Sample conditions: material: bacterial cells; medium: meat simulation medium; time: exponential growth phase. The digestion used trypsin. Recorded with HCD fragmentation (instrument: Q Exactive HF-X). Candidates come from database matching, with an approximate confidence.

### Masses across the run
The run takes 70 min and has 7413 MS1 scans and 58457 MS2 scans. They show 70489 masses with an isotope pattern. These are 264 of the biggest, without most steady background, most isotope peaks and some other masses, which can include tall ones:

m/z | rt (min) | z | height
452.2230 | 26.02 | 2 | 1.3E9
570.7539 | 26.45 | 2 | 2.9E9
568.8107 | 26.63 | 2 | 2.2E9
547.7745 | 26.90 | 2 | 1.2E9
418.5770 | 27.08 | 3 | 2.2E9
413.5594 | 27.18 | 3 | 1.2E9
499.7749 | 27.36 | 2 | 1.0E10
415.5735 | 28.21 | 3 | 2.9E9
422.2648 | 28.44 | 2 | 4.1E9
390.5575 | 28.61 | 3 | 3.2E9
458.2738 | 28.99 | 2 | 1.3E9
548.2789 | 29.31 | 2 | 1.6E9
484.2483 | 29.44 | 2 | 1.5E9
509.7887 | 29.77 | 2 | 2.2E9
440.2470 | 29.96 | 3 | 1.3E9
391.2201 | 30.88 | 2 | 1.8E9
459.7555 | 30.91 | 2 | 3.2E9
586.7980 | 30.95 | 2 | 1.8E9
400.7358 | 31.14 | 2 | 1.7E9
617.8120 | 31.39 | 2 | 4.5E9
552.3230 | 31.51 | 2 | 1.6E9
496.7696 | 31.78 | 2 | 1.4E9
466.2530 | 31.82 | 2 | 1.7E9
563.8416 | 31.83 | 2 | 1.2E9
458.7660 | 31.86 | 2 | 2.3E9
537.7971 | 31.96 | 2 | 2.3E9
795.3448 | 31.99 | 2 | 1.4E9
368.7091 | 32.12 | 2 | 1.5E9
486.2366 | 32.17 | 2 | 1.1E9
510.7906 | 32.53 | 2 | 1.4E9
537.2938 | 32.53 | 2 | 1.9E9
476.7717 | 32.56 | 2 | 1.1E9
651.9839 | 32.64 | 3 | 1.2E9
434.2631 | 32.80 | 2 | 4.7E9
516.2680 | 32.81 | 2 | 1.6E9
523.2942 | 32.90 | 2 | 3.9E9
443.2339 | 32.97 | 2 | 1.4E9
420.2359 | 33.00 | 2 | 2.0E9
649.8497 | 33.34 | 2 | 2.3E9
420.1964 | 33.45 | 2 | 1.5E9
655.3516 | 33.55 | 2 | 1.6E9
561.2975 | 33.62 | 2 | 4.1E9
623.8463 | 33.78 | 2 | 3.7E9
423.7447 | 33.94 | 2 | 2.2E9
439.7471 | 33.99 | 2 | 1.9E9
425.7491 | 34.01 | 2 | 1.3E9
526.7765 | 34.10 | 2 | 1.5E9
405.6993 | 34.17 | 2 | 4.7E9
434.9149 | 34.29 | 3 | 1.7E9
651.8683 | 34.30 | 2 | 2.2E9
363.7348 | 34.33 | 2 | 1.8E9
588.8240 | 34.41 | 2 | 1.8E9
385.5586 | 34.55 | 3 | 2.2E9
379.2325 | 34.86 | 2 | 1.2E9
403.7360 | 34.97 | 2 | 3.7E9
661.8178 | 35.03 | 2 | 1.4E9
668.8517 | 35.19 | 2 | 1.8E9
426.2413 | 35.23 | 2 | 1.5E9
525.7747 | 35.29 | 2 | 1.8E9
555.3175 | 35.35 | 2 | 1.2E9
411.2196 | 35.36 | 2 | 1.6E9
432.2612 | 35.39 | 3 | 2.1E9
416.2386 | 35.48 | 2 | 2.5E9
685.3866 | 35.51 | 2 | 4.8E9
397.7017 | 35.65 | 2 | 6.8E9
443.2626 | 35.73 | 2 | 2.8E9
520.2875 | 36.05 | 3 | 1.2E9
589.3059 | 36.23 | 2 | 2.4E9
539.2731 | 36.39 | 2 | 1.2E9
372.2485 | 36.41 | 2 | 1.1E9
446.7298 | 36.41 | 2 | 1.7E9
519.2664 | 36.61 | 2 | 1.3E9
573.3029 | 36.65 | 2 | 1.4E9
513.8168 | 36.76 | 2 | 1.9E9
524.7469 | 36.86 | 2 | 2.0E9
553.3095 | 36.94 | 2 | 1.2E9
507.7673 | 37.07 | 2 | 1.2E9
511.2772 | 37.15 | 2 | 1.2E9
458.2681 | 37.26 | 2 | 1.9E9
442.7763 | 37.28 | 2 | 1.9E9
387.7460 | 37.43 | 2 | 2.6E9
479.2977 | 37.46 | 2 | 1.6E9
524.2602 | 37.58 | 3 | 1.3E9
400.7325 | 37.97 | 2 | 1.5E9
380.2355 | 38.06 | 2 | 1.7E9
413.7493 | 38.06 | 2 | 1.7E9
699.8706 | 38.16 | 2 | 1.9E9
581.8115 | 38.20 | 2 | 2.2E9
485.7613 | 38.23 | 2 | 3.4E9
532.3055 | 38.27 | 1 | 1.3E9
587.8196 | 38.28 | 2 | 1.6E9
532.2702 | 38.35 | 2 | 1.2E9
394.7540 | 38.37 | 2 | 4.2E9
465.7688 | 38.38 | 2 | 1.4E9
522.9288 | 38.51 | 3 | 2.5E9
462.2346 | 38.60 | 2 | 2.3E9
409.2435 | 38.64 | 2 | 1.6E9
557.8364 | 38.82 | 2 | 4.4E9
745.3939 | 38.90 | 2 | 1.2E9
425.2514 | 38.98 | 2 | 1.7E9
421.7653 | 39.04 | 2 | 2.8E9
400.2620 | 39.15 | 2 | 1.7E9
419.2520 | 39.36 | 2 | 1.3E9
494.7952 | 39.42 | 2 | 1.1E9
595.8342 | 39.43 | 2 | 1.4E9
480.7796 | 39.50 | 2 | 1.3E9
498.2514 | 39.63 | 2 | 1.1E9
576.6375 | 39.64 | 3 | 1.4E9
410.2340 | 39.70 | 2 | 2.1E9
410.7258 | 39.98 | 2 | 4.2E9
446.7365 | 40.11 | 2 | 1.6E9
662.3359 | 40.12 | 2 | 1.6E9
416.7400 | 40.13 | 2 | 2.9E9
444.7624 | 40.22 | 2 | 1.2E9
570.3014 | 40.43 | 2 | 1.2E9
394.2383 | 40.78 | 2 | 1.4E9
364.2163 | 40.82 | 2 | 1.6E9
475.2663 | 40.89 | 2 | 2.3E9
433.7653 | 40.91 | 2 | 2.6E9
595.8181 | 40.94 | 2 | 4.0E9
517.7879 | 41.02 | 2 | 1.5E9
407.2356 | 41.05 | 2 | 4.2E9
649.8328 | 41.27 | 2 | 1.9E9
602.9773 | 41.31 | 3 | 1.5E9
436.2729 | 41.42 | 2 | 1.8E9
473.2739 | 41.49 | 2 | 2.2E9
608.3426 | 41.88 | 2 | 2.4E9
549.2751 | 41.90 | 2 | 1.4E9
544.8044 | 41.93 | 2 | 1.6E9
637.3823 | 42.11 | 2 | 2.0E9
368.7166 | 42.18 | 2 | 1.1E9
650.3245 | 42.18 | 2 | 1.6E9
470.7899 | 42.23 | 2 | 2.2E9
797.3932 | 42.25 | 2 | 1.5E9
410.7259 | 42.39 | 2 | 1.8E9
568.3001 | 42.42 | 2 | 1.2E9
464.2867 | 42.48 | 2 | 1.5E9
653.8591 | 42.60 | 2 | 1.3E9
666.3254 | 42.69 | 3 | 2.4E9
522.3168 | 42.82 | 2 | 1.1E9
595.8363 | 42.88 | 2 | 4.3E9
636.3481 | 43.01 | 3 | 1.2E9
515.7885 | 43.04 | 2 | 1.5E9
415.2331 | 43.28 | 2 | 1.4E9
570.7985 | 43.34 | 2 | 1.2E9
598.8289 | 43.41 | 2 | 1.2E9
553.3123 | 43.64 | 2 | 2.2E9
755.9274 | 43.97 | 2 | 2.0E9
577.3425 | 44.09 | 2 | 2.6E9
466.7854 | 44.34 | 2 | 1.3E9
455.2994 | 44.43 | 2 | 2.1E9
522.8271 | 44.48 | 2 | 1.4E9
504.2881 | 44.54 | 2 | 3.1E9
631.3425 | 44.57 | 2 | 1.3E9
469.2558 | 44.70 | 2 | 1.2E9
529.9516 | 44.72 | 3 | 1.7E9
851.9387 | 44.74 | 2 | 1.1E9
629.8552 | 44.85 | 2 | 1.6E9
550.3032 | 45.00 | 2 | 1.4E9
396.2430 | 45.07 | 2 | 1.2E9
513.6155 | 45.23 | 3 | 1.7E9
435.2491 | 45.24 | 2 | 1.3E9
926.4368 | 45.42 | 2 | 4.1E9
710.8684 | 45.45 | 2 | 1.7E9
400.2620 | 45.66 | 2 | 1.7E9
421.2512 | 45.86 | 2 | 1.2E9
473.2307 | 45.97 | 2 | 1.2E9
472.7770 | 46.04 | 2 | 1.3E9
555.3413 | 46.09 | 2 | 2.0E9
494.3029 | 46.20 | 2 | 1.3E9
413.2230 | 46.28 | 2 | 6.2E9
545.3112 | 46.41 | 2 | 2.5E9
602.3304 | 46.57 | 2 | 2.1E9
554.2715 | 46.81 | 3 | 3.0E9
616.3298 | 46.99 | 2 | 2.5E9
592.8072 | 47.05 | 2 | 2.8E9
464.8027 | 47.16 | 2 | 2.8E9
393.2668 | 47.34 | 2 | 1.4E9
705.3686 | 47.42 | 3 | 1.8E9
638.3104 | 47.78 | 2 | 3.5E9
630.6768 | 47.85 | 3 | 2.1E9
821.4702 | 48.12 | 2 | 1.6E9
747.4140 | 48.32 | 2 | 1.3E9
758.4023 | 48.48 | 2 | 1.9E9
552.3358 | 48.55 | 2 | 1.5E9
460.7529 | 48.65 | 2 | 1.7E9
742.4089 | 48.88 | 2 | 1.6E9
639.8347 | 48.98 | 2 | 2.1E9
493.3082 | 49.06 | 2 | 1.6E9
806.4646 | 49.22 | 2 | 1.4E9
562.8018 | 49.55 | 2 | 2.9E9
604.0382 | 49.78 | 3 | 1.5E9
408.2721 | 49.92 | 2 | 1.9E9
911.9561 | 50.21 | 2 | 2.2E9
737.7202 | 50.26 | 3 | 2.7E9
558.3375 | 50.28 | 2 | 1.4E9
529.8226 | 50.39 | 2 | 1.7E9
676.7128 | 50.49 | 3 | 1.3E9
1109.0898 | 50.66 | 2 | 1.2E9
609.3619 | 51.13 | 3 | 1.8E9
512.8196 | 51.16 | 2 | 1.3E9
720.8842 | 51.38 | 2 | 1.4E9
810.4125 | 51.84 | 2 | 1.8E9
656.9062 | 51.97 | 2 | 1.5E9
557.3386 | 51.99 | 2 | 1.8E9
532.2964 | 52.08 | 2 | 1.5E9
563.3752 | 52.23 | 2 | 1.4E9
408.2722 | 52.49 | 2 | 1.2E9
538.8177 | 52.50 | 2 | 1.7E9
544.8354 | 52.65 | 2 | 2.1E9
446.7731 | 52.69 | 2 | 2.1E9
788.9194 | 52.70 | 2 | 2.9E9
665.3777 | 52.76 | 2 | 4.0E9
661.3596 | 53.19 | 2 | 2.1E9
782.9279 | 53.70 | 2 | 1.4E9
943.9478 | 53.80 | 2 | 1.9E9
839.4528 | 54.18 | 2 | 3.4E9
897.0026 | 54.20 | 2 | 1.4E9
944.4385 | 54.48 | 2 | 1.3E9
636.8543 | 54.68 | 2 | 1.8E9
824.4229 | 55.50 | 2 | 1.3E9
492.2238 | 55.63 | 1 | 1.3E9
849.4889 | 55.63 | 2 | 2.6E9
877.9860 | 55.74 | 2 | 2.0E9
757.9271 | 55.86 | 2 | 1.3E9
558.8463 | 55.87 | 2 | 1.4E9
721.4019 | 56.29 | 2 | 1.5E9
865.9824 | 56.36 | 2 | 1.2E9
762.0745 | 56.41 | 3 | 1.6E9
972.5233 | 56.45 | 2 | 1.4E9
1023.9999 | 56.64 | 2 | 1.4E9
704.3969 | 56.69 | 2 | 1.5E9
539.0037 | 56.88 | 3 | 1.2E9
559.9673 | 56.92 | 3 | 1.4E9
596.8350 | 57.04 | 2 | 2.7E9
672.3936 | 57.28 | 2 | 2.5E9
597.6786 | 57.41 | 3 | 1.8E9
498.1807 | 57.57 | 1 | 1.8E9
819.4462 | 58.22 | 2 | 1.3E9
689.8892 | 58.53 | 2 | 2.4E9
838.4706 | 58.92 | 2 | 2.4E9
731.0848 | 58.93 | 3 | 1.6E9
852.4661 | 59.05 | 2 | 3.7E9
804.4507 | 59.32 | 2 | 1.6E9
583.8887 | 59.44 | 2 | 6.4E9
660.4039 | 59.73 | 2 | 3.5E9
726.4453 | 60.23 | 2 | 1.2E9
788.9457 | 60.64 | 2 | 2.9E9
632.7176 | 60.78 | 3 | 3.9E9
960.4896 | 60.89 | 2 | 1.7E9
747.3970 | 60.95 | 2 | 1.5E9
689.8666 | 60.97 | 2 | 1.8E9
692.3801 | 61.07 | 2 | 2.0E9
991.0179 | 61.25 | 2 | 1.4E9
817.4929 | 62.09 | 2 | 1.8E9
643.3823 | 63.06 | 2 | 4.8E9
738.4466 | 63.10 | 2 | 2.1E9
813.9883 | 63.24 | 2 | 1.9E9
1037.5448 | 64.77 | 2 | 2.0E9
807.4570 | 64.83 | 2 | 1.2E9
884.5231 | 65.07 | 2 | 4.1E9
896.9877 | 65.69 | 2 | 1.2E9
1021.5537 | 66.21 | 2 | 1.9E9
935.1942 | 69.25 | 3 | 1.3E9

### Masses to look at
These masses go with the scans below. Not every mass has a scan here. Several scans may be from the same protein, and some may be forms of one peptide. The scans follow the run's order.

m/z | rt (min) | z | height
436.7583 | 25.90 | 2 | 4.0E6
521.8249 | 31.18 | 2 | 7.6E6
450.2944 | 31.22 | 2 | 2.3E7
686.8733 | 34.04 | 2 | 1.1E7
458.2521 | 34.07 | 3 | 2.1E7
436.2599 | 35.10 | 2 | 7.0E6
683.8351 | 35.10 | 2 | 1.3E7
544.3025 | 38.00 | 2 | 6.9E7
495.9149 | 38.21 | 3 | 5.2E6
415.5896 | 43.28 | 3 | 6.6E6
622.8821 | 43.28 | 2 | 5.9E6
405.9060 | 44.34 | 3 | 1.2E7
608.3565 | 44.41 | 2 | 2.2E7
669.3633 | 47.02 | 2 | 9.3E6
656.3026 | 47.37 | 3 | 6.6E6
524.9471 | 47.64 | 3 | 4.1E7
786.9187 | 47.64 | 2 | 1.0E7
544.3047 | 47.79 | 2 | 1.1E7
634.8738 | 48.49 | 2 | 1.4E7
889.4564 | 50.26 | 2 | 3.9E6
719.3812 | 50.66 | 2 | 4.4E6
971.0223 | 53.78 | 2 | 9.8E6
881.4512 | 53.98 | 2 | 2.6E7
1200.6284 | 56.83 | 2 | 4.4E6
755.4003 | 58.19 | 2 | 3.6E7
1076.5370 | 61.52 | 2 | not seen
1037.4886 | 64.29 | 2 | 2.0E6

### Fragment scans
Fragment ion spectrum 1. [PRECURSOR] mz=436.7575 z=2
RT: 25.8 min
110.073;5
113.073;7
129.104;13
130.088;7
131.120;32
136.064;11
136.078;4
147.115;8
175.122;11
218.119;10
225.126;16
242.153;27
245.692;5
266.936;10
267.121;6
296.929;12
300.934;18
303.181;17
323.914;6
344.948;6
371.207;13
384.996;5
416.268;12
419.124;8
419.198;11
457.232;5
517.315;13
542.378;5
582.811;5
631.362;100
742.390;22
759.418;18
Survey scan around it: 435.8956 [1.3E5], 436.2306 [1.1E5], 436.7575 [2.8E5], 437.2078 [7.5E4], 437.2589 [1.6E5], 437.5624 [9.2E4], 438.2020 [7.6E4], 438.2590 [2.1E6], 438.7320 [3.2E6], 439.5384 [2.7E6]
ID: LQNTIQR
Certainty: 0.99
Source protein: Signal recognition particle protein (ffh, A0A1D2K7G6)
Ions assigned: y5 631.362, b2 242.153, y6-NH3 742.390, y6 759.418, y2 303.181, b2-NH3 225.126, y4 517.315, y6-H2O++ 371.207, y3 416.268, y1 175.122

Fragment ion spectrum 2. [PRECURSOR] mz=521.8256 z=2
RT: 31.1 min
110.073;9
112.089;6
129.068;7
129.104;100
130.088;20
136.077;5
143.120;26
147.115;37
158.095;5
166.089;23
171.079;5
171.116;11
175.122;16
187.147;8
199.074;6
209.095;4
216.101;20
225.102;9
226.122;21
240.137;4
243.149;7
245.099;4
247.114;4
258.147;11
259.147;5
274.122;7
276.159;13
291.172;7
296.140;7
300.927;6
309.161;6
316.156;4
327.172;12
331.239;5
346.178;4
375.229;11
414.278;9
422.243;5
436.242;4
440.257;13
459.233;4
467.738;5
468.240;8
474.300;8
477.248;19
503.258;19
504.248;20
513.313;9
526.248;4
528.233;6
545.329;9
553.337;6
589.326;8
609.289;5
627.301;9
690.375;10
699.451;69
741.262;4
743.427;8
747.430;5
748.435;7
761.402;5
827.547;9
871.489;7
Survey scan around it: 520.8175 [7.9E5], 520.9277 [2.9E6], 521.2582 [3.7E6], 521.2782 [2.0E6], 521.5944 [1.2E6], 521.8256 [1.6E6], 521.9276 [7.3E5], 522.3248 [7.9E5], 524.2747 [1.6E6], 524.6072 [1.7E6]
ID: TNKPSIAAIK
Certainty: 0.90
Source protein: Ribonuclease HII (rnhB, A0A1D2LY78)
Ions assigned: y1-H2O 129.104, y7 699.451, y1 147.115, y1-NH3 130.088, b2 216.101, b9-NH3++ 440.257, b3-NH3 327.172, y8 827.547, y8++ 414.278, precursor-NH3++ 513.313, b2-NH3 199.074, y3 331.239

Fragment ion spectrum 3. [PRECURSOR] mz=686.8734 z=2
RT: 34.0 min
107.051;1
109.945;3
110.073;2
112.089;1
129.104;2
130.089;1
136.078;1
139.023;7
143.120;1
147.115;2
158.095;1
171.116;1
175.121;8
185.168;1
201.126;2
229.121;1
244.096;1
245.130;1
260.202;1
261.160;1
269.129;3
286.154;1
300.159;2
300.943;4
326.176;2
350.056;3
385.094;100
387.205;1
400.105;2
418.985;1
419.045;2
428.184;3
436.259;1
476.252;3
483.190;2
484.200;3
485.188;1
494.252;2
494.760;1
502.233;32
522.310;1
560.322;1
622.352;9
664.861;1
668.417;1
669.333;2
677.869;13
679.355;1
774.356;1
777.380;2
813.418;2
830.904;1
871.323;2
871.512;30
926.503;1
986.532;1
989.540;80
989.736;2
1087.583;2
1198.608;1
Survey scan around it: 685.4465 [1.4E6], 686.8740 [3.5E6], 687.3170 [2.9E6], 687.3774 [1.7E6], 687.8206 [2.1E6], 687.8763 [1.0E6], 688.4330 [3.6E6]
ID: ERTDPTLLNASR
Certainty: 0.99
Source protein: Signal recognition particle protein (ffh, A0A1D2K7G6)
Ions assigned: b4 502.233, y8 871.512, precursor-H2O++ 677.869, y11++ 622.352, y1 175.121, b2-NH3 269.129, y10 1087.583, b7 813.418, y5 560.322, b11 1198.608, y2-NH3 245.130, b2 286.154, y1-NH3 158.095, y8++ 436.259, b3 387.205, b8 926.503, y9 986.532, immonium R-NH3 112.089

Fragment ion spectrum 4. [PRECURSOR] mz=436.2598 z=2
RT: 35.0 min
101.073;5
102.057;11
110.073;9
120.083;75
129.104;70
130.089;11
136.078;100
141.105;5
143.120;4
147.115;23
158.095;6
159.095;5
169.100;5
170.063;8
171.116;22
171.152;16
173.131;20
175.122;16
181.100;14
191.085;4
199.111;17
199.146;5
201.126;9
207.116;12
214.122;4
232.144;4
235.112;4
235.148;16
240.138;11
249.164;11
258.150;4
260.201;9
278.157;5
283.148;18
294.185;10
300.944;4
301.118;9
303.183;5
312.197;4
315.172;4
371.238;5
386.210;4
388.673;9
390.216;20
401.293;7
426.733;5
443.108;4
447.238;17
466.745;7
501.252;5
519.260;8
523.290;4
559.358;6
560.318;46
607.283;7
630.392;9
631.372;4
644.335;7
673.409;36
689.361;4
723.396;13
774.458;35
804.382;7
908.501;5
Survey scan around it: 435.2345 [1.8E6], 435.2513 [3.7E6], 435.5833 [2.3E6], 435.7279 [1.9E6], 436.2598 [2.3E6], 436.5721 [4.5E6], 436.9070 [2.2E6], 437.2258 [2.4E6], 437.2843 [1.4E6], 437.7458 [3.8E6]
Relative to scan 3, the neutral mass is about 501.23 Da lighter. Shared peaks include scan 3's y1 and y5. Shifted by that mass: scan 3's b7 to 312.197 (b3 here).
ID: PTLLNASR
Certainty: 0.99
Source protein: Signal recognition particle protein (ffh, A0A1D2K7G6)
Ions assigned: y5 560.318, y6 673.409, y7 774.458, a2 171.116, y4 447.238, b2 199.111, y1 175.122, b2-H2O 181.100, b3-H2O 294.185, y1-NH3 158.095, int. LNAS 386.210, b3 312.197

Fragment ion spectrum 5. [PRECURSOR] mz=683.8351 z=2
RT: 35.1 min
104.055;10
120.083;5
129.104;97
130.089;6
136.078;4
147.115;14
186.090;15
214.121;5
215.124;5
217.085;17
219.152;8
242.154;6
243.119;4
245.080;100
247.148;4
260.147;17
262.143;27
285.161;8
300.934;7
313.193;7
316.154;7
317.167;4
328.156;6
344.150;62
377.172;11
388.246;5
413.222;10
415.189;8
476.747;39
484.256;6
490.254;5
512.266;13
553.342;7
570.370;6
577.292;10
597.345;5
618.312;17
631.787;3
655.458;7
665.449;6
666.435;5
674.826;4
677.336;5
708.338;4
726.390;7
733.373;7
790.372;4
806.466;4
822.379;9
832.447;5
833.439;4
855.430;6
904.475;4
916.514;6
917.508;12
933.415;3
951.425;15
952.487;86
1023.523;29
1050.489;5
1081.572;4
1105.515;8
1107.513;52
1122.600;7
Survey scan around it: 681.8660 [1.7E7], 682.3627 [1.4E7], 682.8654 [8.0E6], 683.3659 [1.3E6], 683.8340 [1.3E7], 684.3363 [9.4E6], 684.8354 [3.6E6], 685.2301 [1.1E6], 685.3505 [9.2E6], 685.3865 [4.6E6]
ID: MKGVENMSIDDK
Certainty: 0.90
Source protein: Signal recognition particle protein (ffh, A0A1D2K7G6)
Ions assigned: y1-H2O 129.104, int. IDD 344.150, y10 1107.513, y2 262.143, y11++ 618.312, b2 260.147, y8 951.425, y1 147.115, y3 377.172, y5 577.292, immonium M 104.055, y7 822.379, b10 1105.515, int. SID 316.154, y1-NH3 130.089, y4 490.254, y9 1050.489, b3 317.167, precursor-H2O++ 674.826, y6 708.338, b2-NH3 243.119, b7 790.372, y8-H2O 933.415

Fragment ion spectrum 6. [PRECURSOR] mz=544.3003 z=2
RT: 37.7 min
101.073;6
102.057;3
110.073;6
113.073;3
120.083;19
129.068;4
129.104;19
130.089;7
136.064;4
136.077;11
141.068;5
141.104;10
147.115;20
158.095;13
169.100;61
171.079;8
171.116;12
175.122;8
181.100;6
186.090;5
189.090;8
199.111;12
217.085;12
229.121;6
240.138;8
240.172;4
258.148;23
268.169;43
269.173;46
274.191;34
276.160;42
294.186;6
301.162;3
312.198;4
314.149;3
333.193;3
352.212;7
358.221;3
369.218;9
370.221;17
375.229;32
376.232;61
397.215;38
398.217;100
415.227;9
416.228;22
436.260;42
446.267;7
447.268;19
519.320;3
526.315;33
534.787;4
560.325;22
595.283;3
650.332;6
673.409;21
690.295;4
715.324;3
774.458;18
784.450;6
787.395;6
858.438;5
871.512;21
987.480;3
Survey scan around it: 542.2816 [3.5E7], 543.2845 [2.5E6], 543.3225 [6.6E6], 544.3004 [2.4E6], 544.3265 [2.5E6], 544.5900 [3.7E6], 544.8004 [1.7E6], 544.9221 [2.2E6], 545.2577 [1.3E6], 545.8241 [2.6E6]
Compared with scan 4, this peptide measures about 216.08 Da heavier. Shared peaks include that scan's y1, y5, y6 and y7.
ID: TDPTLLNASR
Certainty: 0.99
Source protein: Signal recognition particle protein (ffh, A0A1D2K7G6)
Ions assigned: y8++ 436.260, y5 560.325, y8 871.512, y6 673.409, y7 774.458, y1-NH3 158.095, b2 217.085, a2 189.090, y1 175.122, y3 333.193

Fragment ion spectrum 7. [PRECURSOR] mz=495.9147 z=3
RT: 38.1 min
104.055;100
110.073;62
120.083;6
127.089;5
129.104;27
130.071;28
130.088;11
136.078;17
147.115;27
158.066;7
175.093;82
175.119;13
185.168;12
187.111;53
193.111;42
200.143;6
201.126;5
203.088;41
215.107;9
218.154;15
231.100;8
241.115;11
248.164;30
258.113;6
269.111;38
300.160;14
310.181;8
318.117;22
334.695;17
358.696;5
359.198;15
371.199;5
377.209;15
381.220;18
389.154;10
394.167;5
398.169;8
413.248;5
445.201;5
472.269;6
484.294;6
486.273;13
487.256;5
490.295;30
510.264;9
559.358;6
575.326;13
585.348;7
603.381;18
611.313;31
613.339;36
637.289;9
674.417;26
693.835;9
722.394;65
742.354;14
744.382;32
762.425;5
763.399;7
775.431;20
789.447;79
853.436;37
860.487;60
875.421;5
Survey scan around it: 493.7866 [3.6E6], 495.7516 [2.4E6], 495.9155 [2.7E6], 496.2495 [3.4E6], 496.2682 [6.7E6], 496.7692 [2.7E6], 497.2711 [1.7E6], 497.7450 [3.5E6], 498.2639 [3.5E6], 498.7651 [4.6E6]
ID: VIRDEMMTEYAK
Certainty: 0.99
Source protein: Ribonuclease HII (rnhB, A0A1D2LY78)
Ions assigned: immonium M 104.055, b5 613.339, b6 744.382, y5 611.313, y1 147.115, y1-H2O 129.104, y3 381.220, immonium Y 136.078, y2 218.154, y6 742.354, a2 185.168, y1-NH3 130.088, y4 510.264, y11++ 693.835, y10++ 637.289, a5 585.348, b4 484.294, y2-H2O 200.143, int. TEY 394.167, y2-NH3 201.126, b7 875.421
Further peaks fit a co-eluting peptide: MADAIIETK/2 at m/z 496.27, with b2 203.088, y2 248.164, b3 318.117, y3 377.209, b4 389.154, y4 490.295, y5 603.381, y6 674.417, y7 789.447, y8 860.487

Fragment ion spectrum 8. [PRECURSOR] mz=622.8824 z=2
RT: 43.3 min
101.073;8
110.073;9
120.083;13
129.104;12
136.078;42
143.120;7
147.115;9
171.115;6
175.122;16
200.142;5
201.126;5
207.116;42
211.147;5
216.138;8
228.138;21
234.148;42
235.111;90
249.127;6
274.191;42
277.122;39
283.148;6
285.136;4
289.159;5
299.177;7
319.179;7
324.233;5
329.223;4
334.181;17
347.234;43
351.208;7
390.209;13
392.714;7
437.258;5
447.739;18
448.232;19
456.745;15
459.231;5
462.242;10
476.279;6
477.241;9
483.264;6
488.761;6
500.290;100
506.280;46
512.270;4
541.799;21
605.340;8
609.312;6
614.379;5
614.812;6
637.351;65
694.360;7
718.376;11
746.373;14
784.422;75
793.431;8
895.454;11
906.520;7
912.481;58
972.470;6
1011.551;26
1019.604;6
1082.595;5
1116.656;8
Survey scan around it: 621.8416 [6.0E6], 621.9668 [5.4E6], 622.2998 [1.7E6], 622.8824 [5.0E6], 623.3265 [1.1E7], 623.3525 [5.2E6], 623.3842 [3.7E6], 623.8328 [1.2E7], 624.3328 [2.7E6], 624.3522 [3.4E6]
ID: KPLLVAADVYR
Certainty: 0.90
Source protein: Signal recognition particle protein (ffh, A0A1D2K7G6)
Ions assigned: immonium Y 136.078, y1 175.122, y7 793.431, y10 1116.656, y8 906.520, y6 694.360, y9 1019.604, y3 437.258

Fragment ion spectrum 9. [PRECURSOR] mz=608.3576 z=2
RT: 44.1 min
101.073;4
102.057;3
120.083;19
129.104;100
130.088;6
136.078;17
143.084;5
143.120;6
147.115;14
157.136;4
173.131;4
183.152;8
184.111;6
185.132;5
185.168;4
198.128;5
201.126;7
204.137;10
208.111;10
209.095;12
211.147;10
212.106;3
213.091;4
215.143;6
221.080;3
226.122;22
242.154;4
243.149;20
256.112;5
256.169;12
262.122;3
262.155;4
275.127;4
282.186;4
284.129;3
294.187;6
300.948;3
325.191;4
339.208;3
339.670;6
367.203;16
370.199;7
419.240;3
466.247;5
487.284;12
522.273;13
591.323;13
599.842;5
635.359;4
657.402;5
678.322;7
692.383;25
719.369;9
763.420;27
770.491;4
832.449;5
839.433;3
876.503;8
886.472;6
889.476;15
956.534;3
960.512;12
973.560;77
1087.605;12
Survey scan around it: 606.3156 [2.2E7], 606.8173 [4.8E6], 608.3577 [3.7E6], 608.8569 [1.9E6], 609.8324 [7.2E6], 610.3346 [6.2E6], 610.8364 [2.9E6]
ID: KNPLAGLGGNFK
Certainty: 0.99
Source protein: Signal recognition particle protein (ffh, A0A1D2K7G6)
Ions assigned: y1-H2O 129.104, y10 973.560, y8 763.420, y7 692.383, b2-NH3 226.122, b2 243.149, immonium F 120.083, y1 147.115, y5 522.273, y10++ 487.284, y11 1087.605, int. PL 211.147, int. PL-CO 183.152, y9 876.503, y1-NH3 130.088, y2 294.187, int. NP-CO 184.111, precursor-NH3++ 599.842, int. LA 185.132, int. LA-CO 157.136, int. NPL 325.191, int. PLA 282.186, int. LAG 242.154, y6 635.359, int. NF 262.122, y10-NH3 956.534, int. NP 212.106, b7-NH3++ 339.208

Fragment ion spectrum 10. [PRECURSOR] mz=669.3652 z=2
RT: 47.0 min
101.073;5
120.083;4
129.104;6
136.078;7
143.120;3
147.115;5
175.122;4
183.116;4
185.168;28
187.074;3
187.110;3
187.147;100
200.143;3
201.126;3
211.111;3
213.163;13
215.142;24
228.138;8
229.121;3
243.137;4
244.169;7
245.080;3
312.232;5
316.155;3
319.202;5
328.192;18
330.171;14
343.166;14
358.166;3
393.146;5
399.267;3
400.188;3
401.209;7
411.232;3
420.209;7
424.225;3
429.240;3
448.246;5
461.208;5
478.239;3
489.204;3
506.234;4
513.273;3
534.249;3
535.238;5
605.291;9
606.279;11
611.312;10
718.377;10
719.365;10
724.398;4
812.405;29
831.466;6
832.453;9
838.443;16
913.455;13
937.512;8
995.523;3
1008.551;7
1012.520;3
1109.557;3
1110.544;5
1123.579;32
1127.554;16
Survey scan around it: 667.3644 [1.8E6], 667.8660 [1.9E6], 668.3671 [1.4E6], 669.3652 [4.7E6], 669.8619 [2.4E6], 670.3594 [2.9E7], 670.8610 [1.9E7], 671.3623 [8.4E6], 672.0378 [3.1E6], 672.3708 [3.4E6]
ID: TIDAVNIYEATK
Certainty: 0.90
Source protein: Ribonuclease HII (rnhB, A0A1D2LY78)
Ions assigned: a2 187.147, y10 1123.579, b2 215.142, y7 838.443, b3 330.171, y5 611.312, y8 937.512, immonium Y 136.078, y9 1008.551, b4 401.209, y1-H2O 129.104, y1 147.115, y4 448.246, y3 319.202, y6 724.398, int. ID 229.121, int. ID-CO 201.126, int. DAVN 400.188, int. DA 187.074
Further peaks fit a co-eluting peptide: LNDYLIANNMR/2 at m/z 668.85, with y1 175.122, b2 228.138, b3 343.166, y3 420.209, b4 506.234, y4 534.249, y5 605.291, y6 718.377, y7 831.466, y9 1109.557

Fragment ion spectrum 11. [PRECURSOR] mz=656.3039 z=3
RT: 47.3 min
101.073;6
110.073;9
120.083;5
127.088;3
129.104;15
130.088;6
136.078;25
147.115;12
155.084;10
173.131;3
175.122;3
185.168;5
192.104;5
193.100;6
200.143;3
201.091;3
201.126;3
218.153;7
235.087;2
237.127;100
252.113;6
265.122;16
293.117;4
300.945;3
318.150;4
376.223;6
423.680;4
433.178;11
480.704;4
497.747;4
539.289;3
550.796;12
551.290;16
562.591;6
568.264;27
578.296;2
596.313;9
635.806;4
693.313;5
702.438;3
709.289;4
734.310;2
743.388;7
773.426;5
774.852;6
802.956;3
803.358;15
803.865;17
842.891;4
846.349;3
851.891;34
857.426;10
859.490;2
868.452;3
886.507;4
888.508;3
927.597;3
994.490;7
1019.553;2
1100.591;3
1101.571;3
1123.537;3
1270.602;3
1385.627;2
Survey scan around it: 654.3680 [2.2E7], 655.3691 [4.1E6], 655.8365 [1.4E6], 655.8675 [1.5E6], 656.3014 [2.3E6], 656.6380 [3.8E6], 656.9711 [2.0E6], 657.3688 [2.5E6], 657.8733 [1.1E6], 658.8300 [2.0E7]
ID: TYPGYDFEHNFGYGTAK
Certainty: 0.99
Source protein: Ribonuclease HII (rnhB, A0A1D2LY78)
Ions assigned: a2 237.127, y15++ 851.891, y15+++ 568.264, immonium Y 136.078, y14++ isotope 803.865, b2 265.122, y14++ 803.358, y1-H2O 129.104, y1 147.115, int. PGYD 433.178, int. PG 155.084, y8 857.426, immonium H 110.073, y6 596.313, y9 994.490, y2 218.153, y7 743.388, y1-NH3 130.088, y13++ 774.852, int. HN 252.113, y4 376.223, immonium F 120.083, y12++ 693.313, int. YPG 318.150, y11++ 635.806, y15-H2O++ 842.891, y9++ 497.747, int. PGYDFE 709.289, y5 539.289, y10 1123.537, y11 1270.602, y2-H2O 200.143, int. PG-CO 127.088, y2-NH3 201.126, y6-H2O 578.296, y12 1385.627

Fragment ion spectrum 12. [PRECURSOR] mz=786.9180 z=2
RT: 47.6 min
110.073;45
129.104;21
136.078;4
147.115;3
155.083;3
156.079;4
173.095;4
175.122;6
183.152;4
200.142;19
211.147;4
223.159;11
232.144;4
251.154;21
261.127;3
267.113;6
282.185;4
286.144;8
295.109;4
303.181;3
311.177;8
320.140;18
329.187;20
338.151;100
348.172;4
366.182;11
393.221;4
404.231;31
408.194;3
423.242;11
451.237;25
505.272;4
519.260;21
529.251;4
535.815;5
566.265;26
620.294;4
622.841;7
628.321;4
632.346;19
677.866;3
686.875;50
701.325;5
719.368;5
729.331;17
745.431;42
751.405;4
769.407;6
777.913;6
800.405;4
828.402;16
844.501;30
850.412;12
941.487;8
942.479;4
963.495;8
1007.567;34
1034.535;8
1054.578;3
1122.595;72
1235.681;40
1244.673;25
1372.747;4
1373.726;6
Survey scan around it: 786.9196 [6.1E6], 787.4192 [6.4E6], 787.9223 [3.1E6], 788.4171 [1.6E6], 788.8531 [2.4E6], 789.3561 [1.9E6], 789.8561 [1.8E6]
ID: AEHLDYVLIDTAGR
Certainty: 0.99
Source protein: Signal recognition particle protein (ffh, A0A1D2K7G6)
Ions assigned: b3 338.151, y10 1122.595, y12++ 686.875, immonium H 110.073, y7 745.431, y11 1235.681, y9 1007.567, y4 404.231, y8 844.501, b5 566.265, b4 451.237, int. HL 251.154, y5 519.260, y6 632.346, b3-H2O 320.140, b6 729.331, b7 828.402, int. HL-CO 223.159, int. HLD 366.182, a4 423.242, b8 941.487, y1 175.122, int. EH 267.113, precursor-H2O++ 777.913, a2 173.095, y2 232.144, a7 800.405, immonium Y 136.078, int. HLDY 529.251, y12 1372.747, y12-H2O++ 677.866, y3 303.181, b9 1054.578
Further peaks fit a co-eluting peptide: AKEPLAIMVDATGEK/2 at m/z 786.93, with y1 147.115, b2 200.142, b3 329.187, y5 505.272, y6 620.294, y7 719.368, y8 850.412, y9 963.495, y10 1034.535, y12 1244.673, y13 1373.726

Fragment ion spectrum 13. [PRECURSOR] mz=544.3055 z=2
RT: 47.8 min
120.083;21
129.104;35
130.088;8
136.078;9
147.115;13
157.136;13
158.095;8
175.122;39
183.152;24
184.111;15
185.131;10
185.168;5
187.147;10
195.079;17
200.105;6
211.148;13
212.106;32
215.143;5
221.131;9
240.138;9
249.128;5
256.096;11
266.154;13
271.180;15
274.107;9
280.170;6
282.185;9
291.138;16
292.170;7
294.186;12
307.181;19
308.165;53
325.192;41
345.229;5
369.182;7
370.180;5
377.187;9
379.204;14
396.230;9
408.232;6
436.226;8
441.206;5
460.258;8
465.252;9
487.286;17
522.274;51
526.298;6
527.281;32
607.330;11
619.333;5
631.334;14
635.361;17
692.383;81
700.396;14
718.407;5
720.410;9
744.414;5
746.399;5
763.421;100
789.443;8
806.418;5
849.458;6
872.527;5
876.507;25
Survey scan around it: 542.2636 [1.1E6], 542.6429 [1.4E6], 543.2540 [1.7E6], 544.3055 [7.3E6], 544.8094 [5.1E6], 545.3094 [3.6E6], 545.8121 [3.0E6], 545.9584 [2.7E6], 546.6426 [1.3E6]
Compared with scan 9, this peptide measures about 128.10 Da lighter. The peaks in common include that scan's y1, y2, y5, y6, y7, y8, y9 and y10++.
ID: NPLAGLGGNFK
Certainty: 0.99
Source protein: Signal recognition particle protein (ffh, A0A1D2K7G6)
Ions assigned: y8 763.421, y7 692.383, b3-NH3 308.165, y5 522.274, b3 325.192, y1-H2O 129.104, b2 212.106, y9 876.507, int. PL-CO 183.152, immonium F 120.083, b3-H2O 307.181, y10++ 487.286, y6 635.361, b2-NH3 195.079, a2 184.111, b4-NH3 379.204, y1 147.115, int. PL 211.148, int. LA-CO 157.136, y2 294.186, int. LA 185.131, b4 396.230, y4 465.252, int. PLA 282.185, y1-NH3 130.088, b5-NH3 436.226, y3 408.232, y8-NH3 746.399

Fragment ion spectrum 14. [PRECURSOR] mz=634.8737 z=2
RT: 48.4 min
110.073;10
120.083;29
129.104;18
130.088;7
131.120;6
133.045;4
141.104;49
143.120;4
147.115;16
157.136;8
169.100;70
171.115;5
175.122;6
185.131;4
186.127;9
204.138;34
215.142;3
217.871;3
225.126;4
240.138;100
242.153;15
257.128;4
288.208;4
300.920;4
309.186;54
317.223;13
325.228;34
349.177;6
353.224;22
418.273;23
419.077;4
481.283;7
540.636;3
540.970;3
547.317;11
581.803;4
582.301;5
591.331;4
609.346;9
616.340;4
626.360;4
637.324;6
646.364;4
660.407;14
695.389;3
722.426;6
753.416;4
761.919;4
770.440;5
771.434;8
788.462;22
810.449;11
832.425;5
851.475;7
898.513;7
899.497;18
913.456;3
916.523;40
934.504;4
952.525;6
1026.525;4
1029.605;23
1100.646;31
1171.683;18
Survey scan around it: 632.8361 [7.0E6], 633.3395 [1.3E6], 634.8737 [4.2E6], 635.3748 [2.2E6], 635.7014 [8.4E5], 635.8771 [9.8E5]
ID: PAAIQQLETLGK
Certainty: 0.99
Source protein: Signal recognition particle protein (ffh, A0A1D2K7G6)
Ions assigned: b3 240.138, b2 169.100, a2 141.104, y8 916.523, a4 325.228, y2 204.138, y10 1100.646, y9 1029.605, y4 418.273, b4 353.224, y7 788.462, y11 1171.683, y1-H2O 129.104, y8-NH3 899.497, y1 147.115, int. IQ 242.153, y6 660.407, y3 317.223, y5 547.317, y2-H2O 186.127, b6 609.346, int. AI-CO 157.136, y7-NH3 771.434, y8-H2O 898.513, b5 481.283, y1-NH3 130.088, b8 851.475, b7 722.426, b9 952.525, int. LG 171.115, int. LG-CO 143.120, b6-H2O 591.331, int. AI 185.131, int. QQ 257.128, precursor-NH3++ 626.360, int. TL 215.142

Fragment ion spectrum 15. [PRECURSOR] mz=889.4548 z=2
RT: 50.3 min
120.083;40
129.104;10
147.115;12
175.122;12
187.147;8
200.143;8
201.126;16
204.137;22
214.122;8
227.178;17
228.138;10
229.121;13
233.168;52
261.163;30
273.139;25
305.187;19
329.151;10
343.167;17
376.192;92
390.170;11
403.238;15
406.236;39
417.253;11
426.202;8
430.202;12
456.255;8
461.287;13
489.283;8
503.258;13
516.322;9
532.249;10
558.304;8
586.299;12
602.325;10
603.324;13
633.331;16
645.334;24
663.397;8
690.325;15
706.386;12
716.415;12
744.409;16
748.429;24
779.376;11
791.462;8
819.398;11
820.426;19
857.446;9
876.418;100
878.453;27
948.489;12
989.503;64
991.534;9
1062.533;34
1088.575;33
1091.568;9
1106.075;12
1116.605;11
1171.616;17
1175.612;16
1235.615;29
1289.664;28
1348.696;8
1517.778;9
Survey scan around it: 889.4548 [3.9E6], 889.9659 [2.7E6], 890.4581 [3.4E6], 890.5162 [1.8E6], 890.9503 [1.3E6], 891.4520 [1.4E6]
ID: VNDTLM[Oxidation]VIGADTDIER
Certainty: 0.90
Source protein: Potassium uptake protein (ktrC, A0A1D2LBG0)
Ions assigned: y8 876.418, y9 989.503, y10 1088.575, y11 1235.615, y11-CH4SO 1171.616, y5 633.331, b6 690.325, b4 430.202, y1 175.122, y7 819.398, y3 417.253, b3 329.151, precursor-CH4SO++ 857.446, b2 214.122, y12 1348.696

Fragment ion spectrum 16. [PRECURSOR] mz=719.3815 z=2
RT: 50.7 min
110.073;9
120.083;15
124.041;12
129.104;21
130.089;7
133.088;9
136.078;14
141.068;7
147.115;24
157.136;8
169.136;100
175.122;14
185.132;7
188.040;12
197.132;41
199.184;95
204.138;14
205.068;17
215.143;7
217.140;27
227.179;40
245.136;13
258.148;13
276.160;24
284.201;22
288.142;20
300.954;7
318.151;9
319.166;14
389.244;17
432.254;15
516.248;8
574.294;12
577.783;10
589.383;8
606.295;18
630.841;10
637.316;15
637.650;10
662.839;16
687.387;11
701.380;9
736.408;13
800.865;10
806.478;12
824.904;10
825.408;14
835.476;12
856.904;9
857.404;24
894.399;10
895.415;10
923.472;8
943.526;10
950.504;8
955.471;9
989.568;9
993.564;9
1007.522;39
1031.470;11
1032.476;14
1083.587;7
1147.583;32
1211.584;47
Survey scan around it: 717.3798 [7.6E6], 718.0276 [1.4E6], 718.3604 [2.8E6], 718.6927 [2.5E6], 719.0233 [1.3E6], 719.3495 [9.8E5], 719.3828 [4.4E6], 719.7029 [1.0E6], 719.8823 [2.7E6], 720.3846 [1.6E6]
ID: ILGM[Oxidation]GDVM[Oxidation]SLIEK
Certainty: 0.99
Source protein: Signal recognition particle protein (ffh, A0A1D2K7G6)
Ions assigned: a2 199.184, y11 1211.584, b2 227.179, y9 1007.522, y11-CH4SO 1147.583, y2 276.160, y1 147.115, b3 284.201, y1-H2O 129.104, y11++ 606.295, y3 389.244, y12++ 662.839, y2-H2O 258.148, y6 736.408, y7 835.476, y11-CH4SO++ 574.294, y12-CH4SO++ 630.841, y9-CH4SO 943.526, y10++ 577.783, int. LGM[Oxidation] 318.151, y8 950.504, y1-NH3 130.089

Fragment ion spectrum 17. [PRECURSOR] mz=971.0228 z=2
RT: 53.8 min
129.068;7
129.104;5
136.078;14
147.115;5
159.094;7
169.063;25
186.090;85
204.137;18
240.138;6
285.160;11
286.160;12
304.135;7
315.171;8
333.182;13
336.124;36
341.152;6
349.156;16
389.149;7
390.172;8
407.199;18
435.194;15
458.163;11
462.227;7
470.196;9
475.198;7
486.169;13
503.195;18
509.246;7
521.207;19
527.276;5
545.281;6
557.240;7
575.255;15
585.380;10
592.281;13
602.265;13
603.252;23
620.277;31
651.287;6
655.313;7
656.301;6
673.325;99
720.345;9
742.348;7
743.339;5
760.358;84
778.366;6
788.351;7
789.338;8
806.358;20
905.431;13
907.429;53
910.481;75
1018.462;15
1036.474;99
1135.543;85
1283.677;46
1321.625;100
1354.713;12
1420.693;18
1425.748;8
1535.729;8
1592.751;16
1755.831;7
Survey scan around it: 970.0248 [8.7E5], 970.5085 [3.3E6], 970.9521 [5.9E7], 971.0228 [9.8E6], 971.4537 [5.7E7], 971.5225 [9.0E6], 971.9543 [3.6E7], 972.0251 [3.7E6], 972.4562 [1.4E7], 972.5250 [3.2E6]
ID: GIITMAAPSEVNGDSPIIR
Certainty: 0.60
Source protein: Carboxylesterase (CNY62_07980, A0A1D2LWU7), if the peptide is right
Ions assigned: y12 1283.677, y13 1354.713, y5 585.380, y14 1425.748

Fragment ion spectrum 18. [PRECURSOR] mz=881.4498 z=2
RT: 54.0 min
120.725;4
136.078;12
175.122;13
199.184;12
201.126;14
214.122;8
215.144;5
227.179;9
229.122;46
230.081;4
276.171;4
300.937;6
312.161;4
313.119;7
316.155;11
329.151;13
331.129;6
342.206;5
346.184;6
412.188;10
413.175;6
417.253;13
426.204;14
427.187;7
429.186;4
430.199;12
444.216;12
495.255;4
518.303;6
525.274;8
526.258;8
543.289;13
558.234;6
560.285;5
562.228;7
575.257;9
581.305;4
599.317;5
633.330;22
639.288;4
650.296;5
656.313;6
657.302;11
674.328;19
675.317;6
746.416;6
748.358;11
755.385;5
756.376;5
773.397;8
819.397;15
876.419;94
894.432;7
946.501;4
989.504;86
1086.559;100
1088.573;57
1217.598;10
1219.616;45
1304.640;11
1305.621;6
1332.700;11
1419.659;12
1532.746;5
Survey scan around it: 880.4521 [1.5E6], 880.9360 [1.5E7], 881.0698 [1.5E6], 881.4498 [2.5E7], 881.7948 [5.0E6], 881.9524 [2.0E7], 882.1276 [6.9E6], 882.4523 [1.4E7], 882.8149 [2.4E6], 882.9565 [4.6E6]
Compared with scan 15, the neutral mass is about 16.01 Da lighter. The peaks in common include scan 15's b4, y1, y3, y5, y7, y8, y9 and y10. Shifted by that mass: that scan's b6 to 674.328, y11 to 1219.616, y12 to 1332.700.
ID: VNDTLMVIGADTDIER
Certainty: 0.98
Source protein: Potassium uptake protein (ktrC, A0A1D2LBG0)
Ions assigned: y8 876.419, y9 989.504, y10 1088.573, y11 1219.616, y5 633.330, b6 674.328, y7 819.397, b5 543.289, b3 329.151, y1 175.122, y3 417.253, b4 430.199, int. NDTL 444.216, y12 1332.700, b6-NH3 657.302, y6 748.358, b4-H2O 412.188, b2 214.122, b7 773.397, b5-H2O 525.274, b5-NH3 526.258, int. NDT-H2O 313.119, b4-NH3 413.175, b6-H2O 656.313, int. NDT 331.129, int. TLM 346.184, b7-NH3 756.376, int. TL 215.144, b7-H2O 755.385, int. ND 230.081, y9++ 495.255
Further peaks fit a co-eluting peptide: VEIDSMPNELDEITR/2 at m/z 880.93, with b2 229.122, y2 276.171, b3 342.206, y4 518.303, y6 746.416, y9 1086.559, y10 1217.598, y11 1304.640, y12 1419.659, y13 1532.746

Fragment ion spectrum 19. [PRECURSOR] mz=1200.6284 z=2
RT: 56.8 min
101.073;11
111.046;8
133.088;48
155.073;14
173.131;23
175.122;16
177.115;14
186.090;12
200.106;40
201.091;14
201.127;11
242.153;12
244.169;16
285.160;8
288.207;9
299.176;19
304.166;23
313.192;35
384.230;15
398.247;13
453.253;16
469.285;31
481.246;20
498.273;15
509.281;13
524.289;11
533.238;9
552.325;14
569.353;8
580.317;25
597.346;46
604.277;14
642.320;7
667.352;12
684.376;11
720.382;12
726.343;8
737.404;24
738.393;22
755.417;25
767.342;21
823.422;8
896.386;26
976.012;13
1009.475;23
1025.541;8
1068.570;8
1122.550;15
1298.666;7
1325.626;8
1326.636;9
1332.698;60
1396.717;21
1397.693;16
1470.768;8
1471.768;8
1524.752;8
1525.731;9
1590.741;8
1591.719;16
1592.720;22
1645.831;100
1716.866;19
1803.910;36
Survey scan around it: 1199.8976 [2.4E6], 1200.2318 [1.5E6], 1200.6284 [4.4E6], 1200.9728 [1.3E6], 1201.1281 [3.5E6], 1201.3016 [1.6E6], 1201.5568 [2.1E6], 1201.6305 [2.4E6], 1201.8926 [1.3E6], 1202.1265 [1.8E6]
ID: AQLANVSAPTDPLLLEYANDER
Certainty: 0.99
Source protein: Ribonuclease HII (rnhB, A0A1D2LY78)
Ions assigned: y14 1645.831, y11 1332.698, b6 597.346, b2 200.106, y16 1803.910, b3 313.192, y7 896.386, b8 755.417, b6-NH3 580.317, b8-H2O 737.404, y8 1009.475, y2 304.166, b8-NH3 738.393, y6 767.342, b5-NH3 481.246, int. LAN 299.176, y15 1716.866, y1 175.122, b4 384.230, y9 1122.550, b5 498.273, y5 604.277, int. LANV 398.247, int. AN 186.090, b7-NH3 667.352, int. QL 242.153, b7 684.376, immonium Q 101.073, y4 533.238, a6 569.353, int. ANV 285.160, y14++ 823.422

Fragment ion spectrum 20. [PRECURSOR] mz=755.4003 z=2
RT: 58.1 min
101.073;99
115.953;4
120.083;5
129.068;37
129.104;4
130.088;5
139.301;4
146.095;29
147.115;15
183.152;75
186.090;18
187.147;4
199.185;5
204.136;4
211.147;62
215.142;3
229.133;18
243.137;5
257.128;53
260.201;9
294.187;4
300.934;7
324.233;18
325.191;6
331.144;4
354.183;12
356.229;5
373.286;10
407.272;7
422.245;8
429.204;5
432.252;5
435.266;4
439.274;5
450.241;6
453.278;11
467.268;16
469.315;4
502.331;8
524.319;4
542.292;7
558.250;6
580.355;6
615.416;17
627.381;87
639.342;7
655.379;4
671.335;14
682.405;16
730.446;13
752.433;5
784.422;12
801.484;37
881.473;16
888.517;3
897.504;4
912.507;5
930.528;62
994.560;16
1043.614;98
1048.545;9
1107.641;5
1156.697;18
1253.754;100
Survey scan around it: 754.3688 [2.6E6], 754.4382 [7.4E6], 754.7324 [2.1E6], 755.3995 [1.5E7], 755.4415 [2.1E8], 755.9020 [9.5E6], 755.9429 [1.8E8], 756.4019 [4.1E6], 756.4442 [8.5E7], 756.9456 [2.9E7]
ID: FGGSIC[Carbamidomethyl]ETLIDLGK
Certainty: 0.90
Source protein: Potassium uptake protein (ktrC, A0A1D2LBG0)
Ions assigned: y1 147.115, y9 1048.545, y1-NH3 130.088, y4 432.252, immonium F 120.083, y2 204.136, y1-H2O 129.104, b4-H2O 331.144, y8 888.517
Further peaks fit a co-eluting peptide: AGQPIIEADLELIK/2 at m/z 755.44, with b2 129.068, b3 257.128, y2 260.201, b4 354.183, y3 373.286, b5 467.268, y4 502.331, b6 580.355, y5 615.416, y6 730.446, y7 801.484, y8 930.528, y9 1043.614, y10 1156.697, y11 1253.754

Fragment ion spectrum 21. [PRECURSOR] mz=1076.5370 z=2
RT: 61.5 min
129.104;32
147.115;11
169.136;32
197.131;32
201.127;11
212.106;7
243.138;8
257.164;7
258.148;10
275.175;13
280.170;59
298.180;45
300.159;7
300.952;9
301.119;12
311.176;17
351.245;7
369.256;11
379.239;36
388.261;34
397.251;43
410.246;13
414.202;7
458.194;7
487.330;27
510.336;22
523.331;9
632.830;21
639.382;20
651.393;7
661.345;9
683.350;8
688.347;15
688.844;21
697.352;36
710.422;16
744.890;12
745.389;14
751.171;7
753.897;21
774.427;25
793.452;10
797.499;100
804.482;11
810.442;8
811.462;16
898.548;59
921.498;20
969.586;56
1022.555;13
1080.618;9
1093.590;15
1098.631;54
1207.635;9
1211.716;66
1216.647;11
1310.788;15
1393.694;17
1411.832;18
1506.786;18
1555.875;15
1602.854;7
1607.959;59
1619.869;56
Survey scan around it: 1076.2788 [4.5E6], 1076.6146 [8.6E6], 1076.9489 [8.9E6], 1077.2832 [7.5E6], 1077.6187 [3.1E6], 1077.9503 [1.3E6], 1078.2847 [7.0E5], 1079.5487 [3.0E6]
ID: DNIDMIYAPIM[Oxidation]VAQGELDK
Certainty: 0.40
Not ruled out: DNIDM[Oxidation]IYAPIMVAQGELDK, probability 0.20
Source protein: Carboxylesterase (CNY62_07980, A0A1D2LWU7), if the peptide is right
Ions assigned under the best match: y11 1216.647, y1 147.115, b4 458.194

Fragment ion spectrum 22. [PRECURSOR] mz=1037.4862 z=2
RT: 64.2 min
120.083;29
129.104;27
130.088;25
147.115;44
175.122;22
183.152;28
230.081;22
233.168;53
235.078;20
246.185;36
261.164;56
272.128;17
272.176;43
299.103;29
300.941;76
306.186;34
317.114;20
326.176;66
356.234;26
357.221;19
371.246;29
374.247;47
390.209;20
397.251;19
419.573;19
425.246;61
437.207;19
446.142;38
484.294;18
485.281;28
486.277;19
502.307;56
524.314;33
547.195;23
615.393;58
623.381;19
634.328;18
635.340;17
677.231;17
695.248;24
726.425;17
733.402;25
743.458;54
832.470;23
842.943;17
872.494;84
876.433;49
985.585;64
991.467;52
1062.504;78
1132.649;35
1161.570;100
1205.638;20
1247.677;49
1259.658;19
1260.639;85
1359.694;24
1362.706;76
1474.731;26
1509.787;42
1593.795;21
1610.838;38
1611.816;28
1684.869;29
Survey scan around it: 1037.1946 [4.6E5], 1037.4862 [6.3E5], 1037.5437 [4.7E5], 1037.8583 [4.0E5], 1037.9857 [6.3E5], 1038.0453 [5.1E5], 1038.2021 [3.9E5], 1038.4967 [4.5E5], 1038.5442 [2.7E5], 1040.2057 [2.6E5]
ID: DNSM[Oxidation]TFDDFLEQLQQVK
Certainty: 0.90
Source protein: Signal recognition particle protein (ffh, A0A1D2K7G6)
Ions assigned: y7 872.494, y11 1362.706, y8 985.585, y5 615.393, y4 502.307, y6 743.458, y10 1247.677, y3 374.247, y1 147.115, y12 1509.787, b4-H2O 446.142, y13 1610.838, y2 246.185, y9 1132.649, immonium F 120.083, b3-H2O 299.103, y4-NH3 485.281, y1-H2O 129.104, y3-H2O 356.234, y1-NH3 130.088, b6-NH3 695.248, b5-H2O 547.195, b2 230.081, y13-NH3 1593.795, int. FLE 390.209, b3 317.114, y3-NH3 357.221, y8-H2O++ 484.294, y6-NH3 726.425

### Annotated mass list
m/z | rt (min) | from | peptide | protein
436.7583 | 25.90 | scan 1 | LQNTIQR | ffh
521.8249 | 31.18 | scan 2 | TNKPSIAAIK | rnhB
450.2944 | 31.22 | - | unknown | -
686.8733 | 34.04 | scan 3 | ERTDPTLLNASR | ffh
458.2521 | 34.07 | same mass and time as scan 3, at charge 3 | ERTDPTLLNASR | ffh
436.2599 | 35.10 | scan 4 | PTLLNASR | ffh
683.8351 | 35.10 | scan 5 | MKGVENMSIDDK | ffh
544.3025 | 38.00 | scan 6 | TDPTLLNASR | ffh
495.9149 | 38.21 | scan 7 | VIRDEMMTEYAK | rnhB
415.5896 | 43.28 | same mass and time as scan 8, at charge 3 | KPLLVAADVYR | ffh
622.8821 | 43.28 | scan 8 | KPLLVAADVYR | ffh
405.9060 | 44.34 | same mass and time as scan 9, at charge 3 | KNPLAGLGGNFK | ffh
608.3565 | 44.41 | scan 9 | KNPLAGLGGNFK | ffh
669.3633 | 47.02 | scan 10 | TIDAVNIYEATK | rnhB
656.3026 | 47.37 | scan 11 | TYPGYDFEHNFGYGTAK | rnhB
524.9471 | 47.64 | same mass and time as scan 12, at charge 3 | AEHLDYVLIDTAGR | ffh
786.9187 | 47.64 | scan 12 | AEHLDYVLIDTAGR | ffh
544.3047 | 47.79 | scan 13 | NPLAGLGGNFK | ffh
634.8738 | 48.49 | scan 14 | PAAIQQLETLGK | ffh
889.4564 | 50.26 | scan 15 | VNDTLM[Oxidation]VIGADTDIER | ktrC
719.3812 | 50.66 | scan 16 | ILGM[Oxidation]GDVM[Oxidation]SLIEK | ffh
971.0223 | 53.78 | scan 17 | GIITMAAPSEVNGDSPIIR (uncertain) | Carboxylesterase (A0A1D2LWU7), if the peptide is right
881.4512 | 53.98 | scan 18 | VNDTLMVIGADTDIER | ktrC
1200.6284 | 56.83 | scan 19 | AQLANVSAPTDPLLLEYANDER | rnhB
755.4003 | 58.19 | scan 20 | FGGSIC[Carbamidomethyl]ETLIDLGK | ktrC
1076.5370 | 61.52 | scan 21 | DNIDMIYAPIM[Oxidation]VAQGELDK (only a guess) | Carboxylesterase (A0A1D2LWU7), if the peptide is right
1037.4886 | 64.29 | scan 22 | DNSM[Oxidation]TFDDFLEQLQQVK | ffh

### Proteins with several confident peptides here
- Scans 1, 3, 4, 5, 6, 8, 9, 12, 13, 14, 16 and 22: 12 peptides of Signal recognition particle protein (ffh, A0A1D2K7G6). These scans cover residues 10-16, 132-154, 182-195, 295-307, 326-342, 360-371, 387-398 and 440-451 of its 454 residues.
- Scans 2, 7, 10, 11 and 19: 5 peptides of Ribonuclease HII (rnhB, A0A1D2LY78). These scans cover residues 2-33, 140-151 and 204-232 of its 257 residues.
- Scans 15, 18 and 20: 2 peptides of Potassium uptake protein (ktrC, A0A1D2LBG0). These scans cover residues 19-32 and 204-219 of its 225 residues.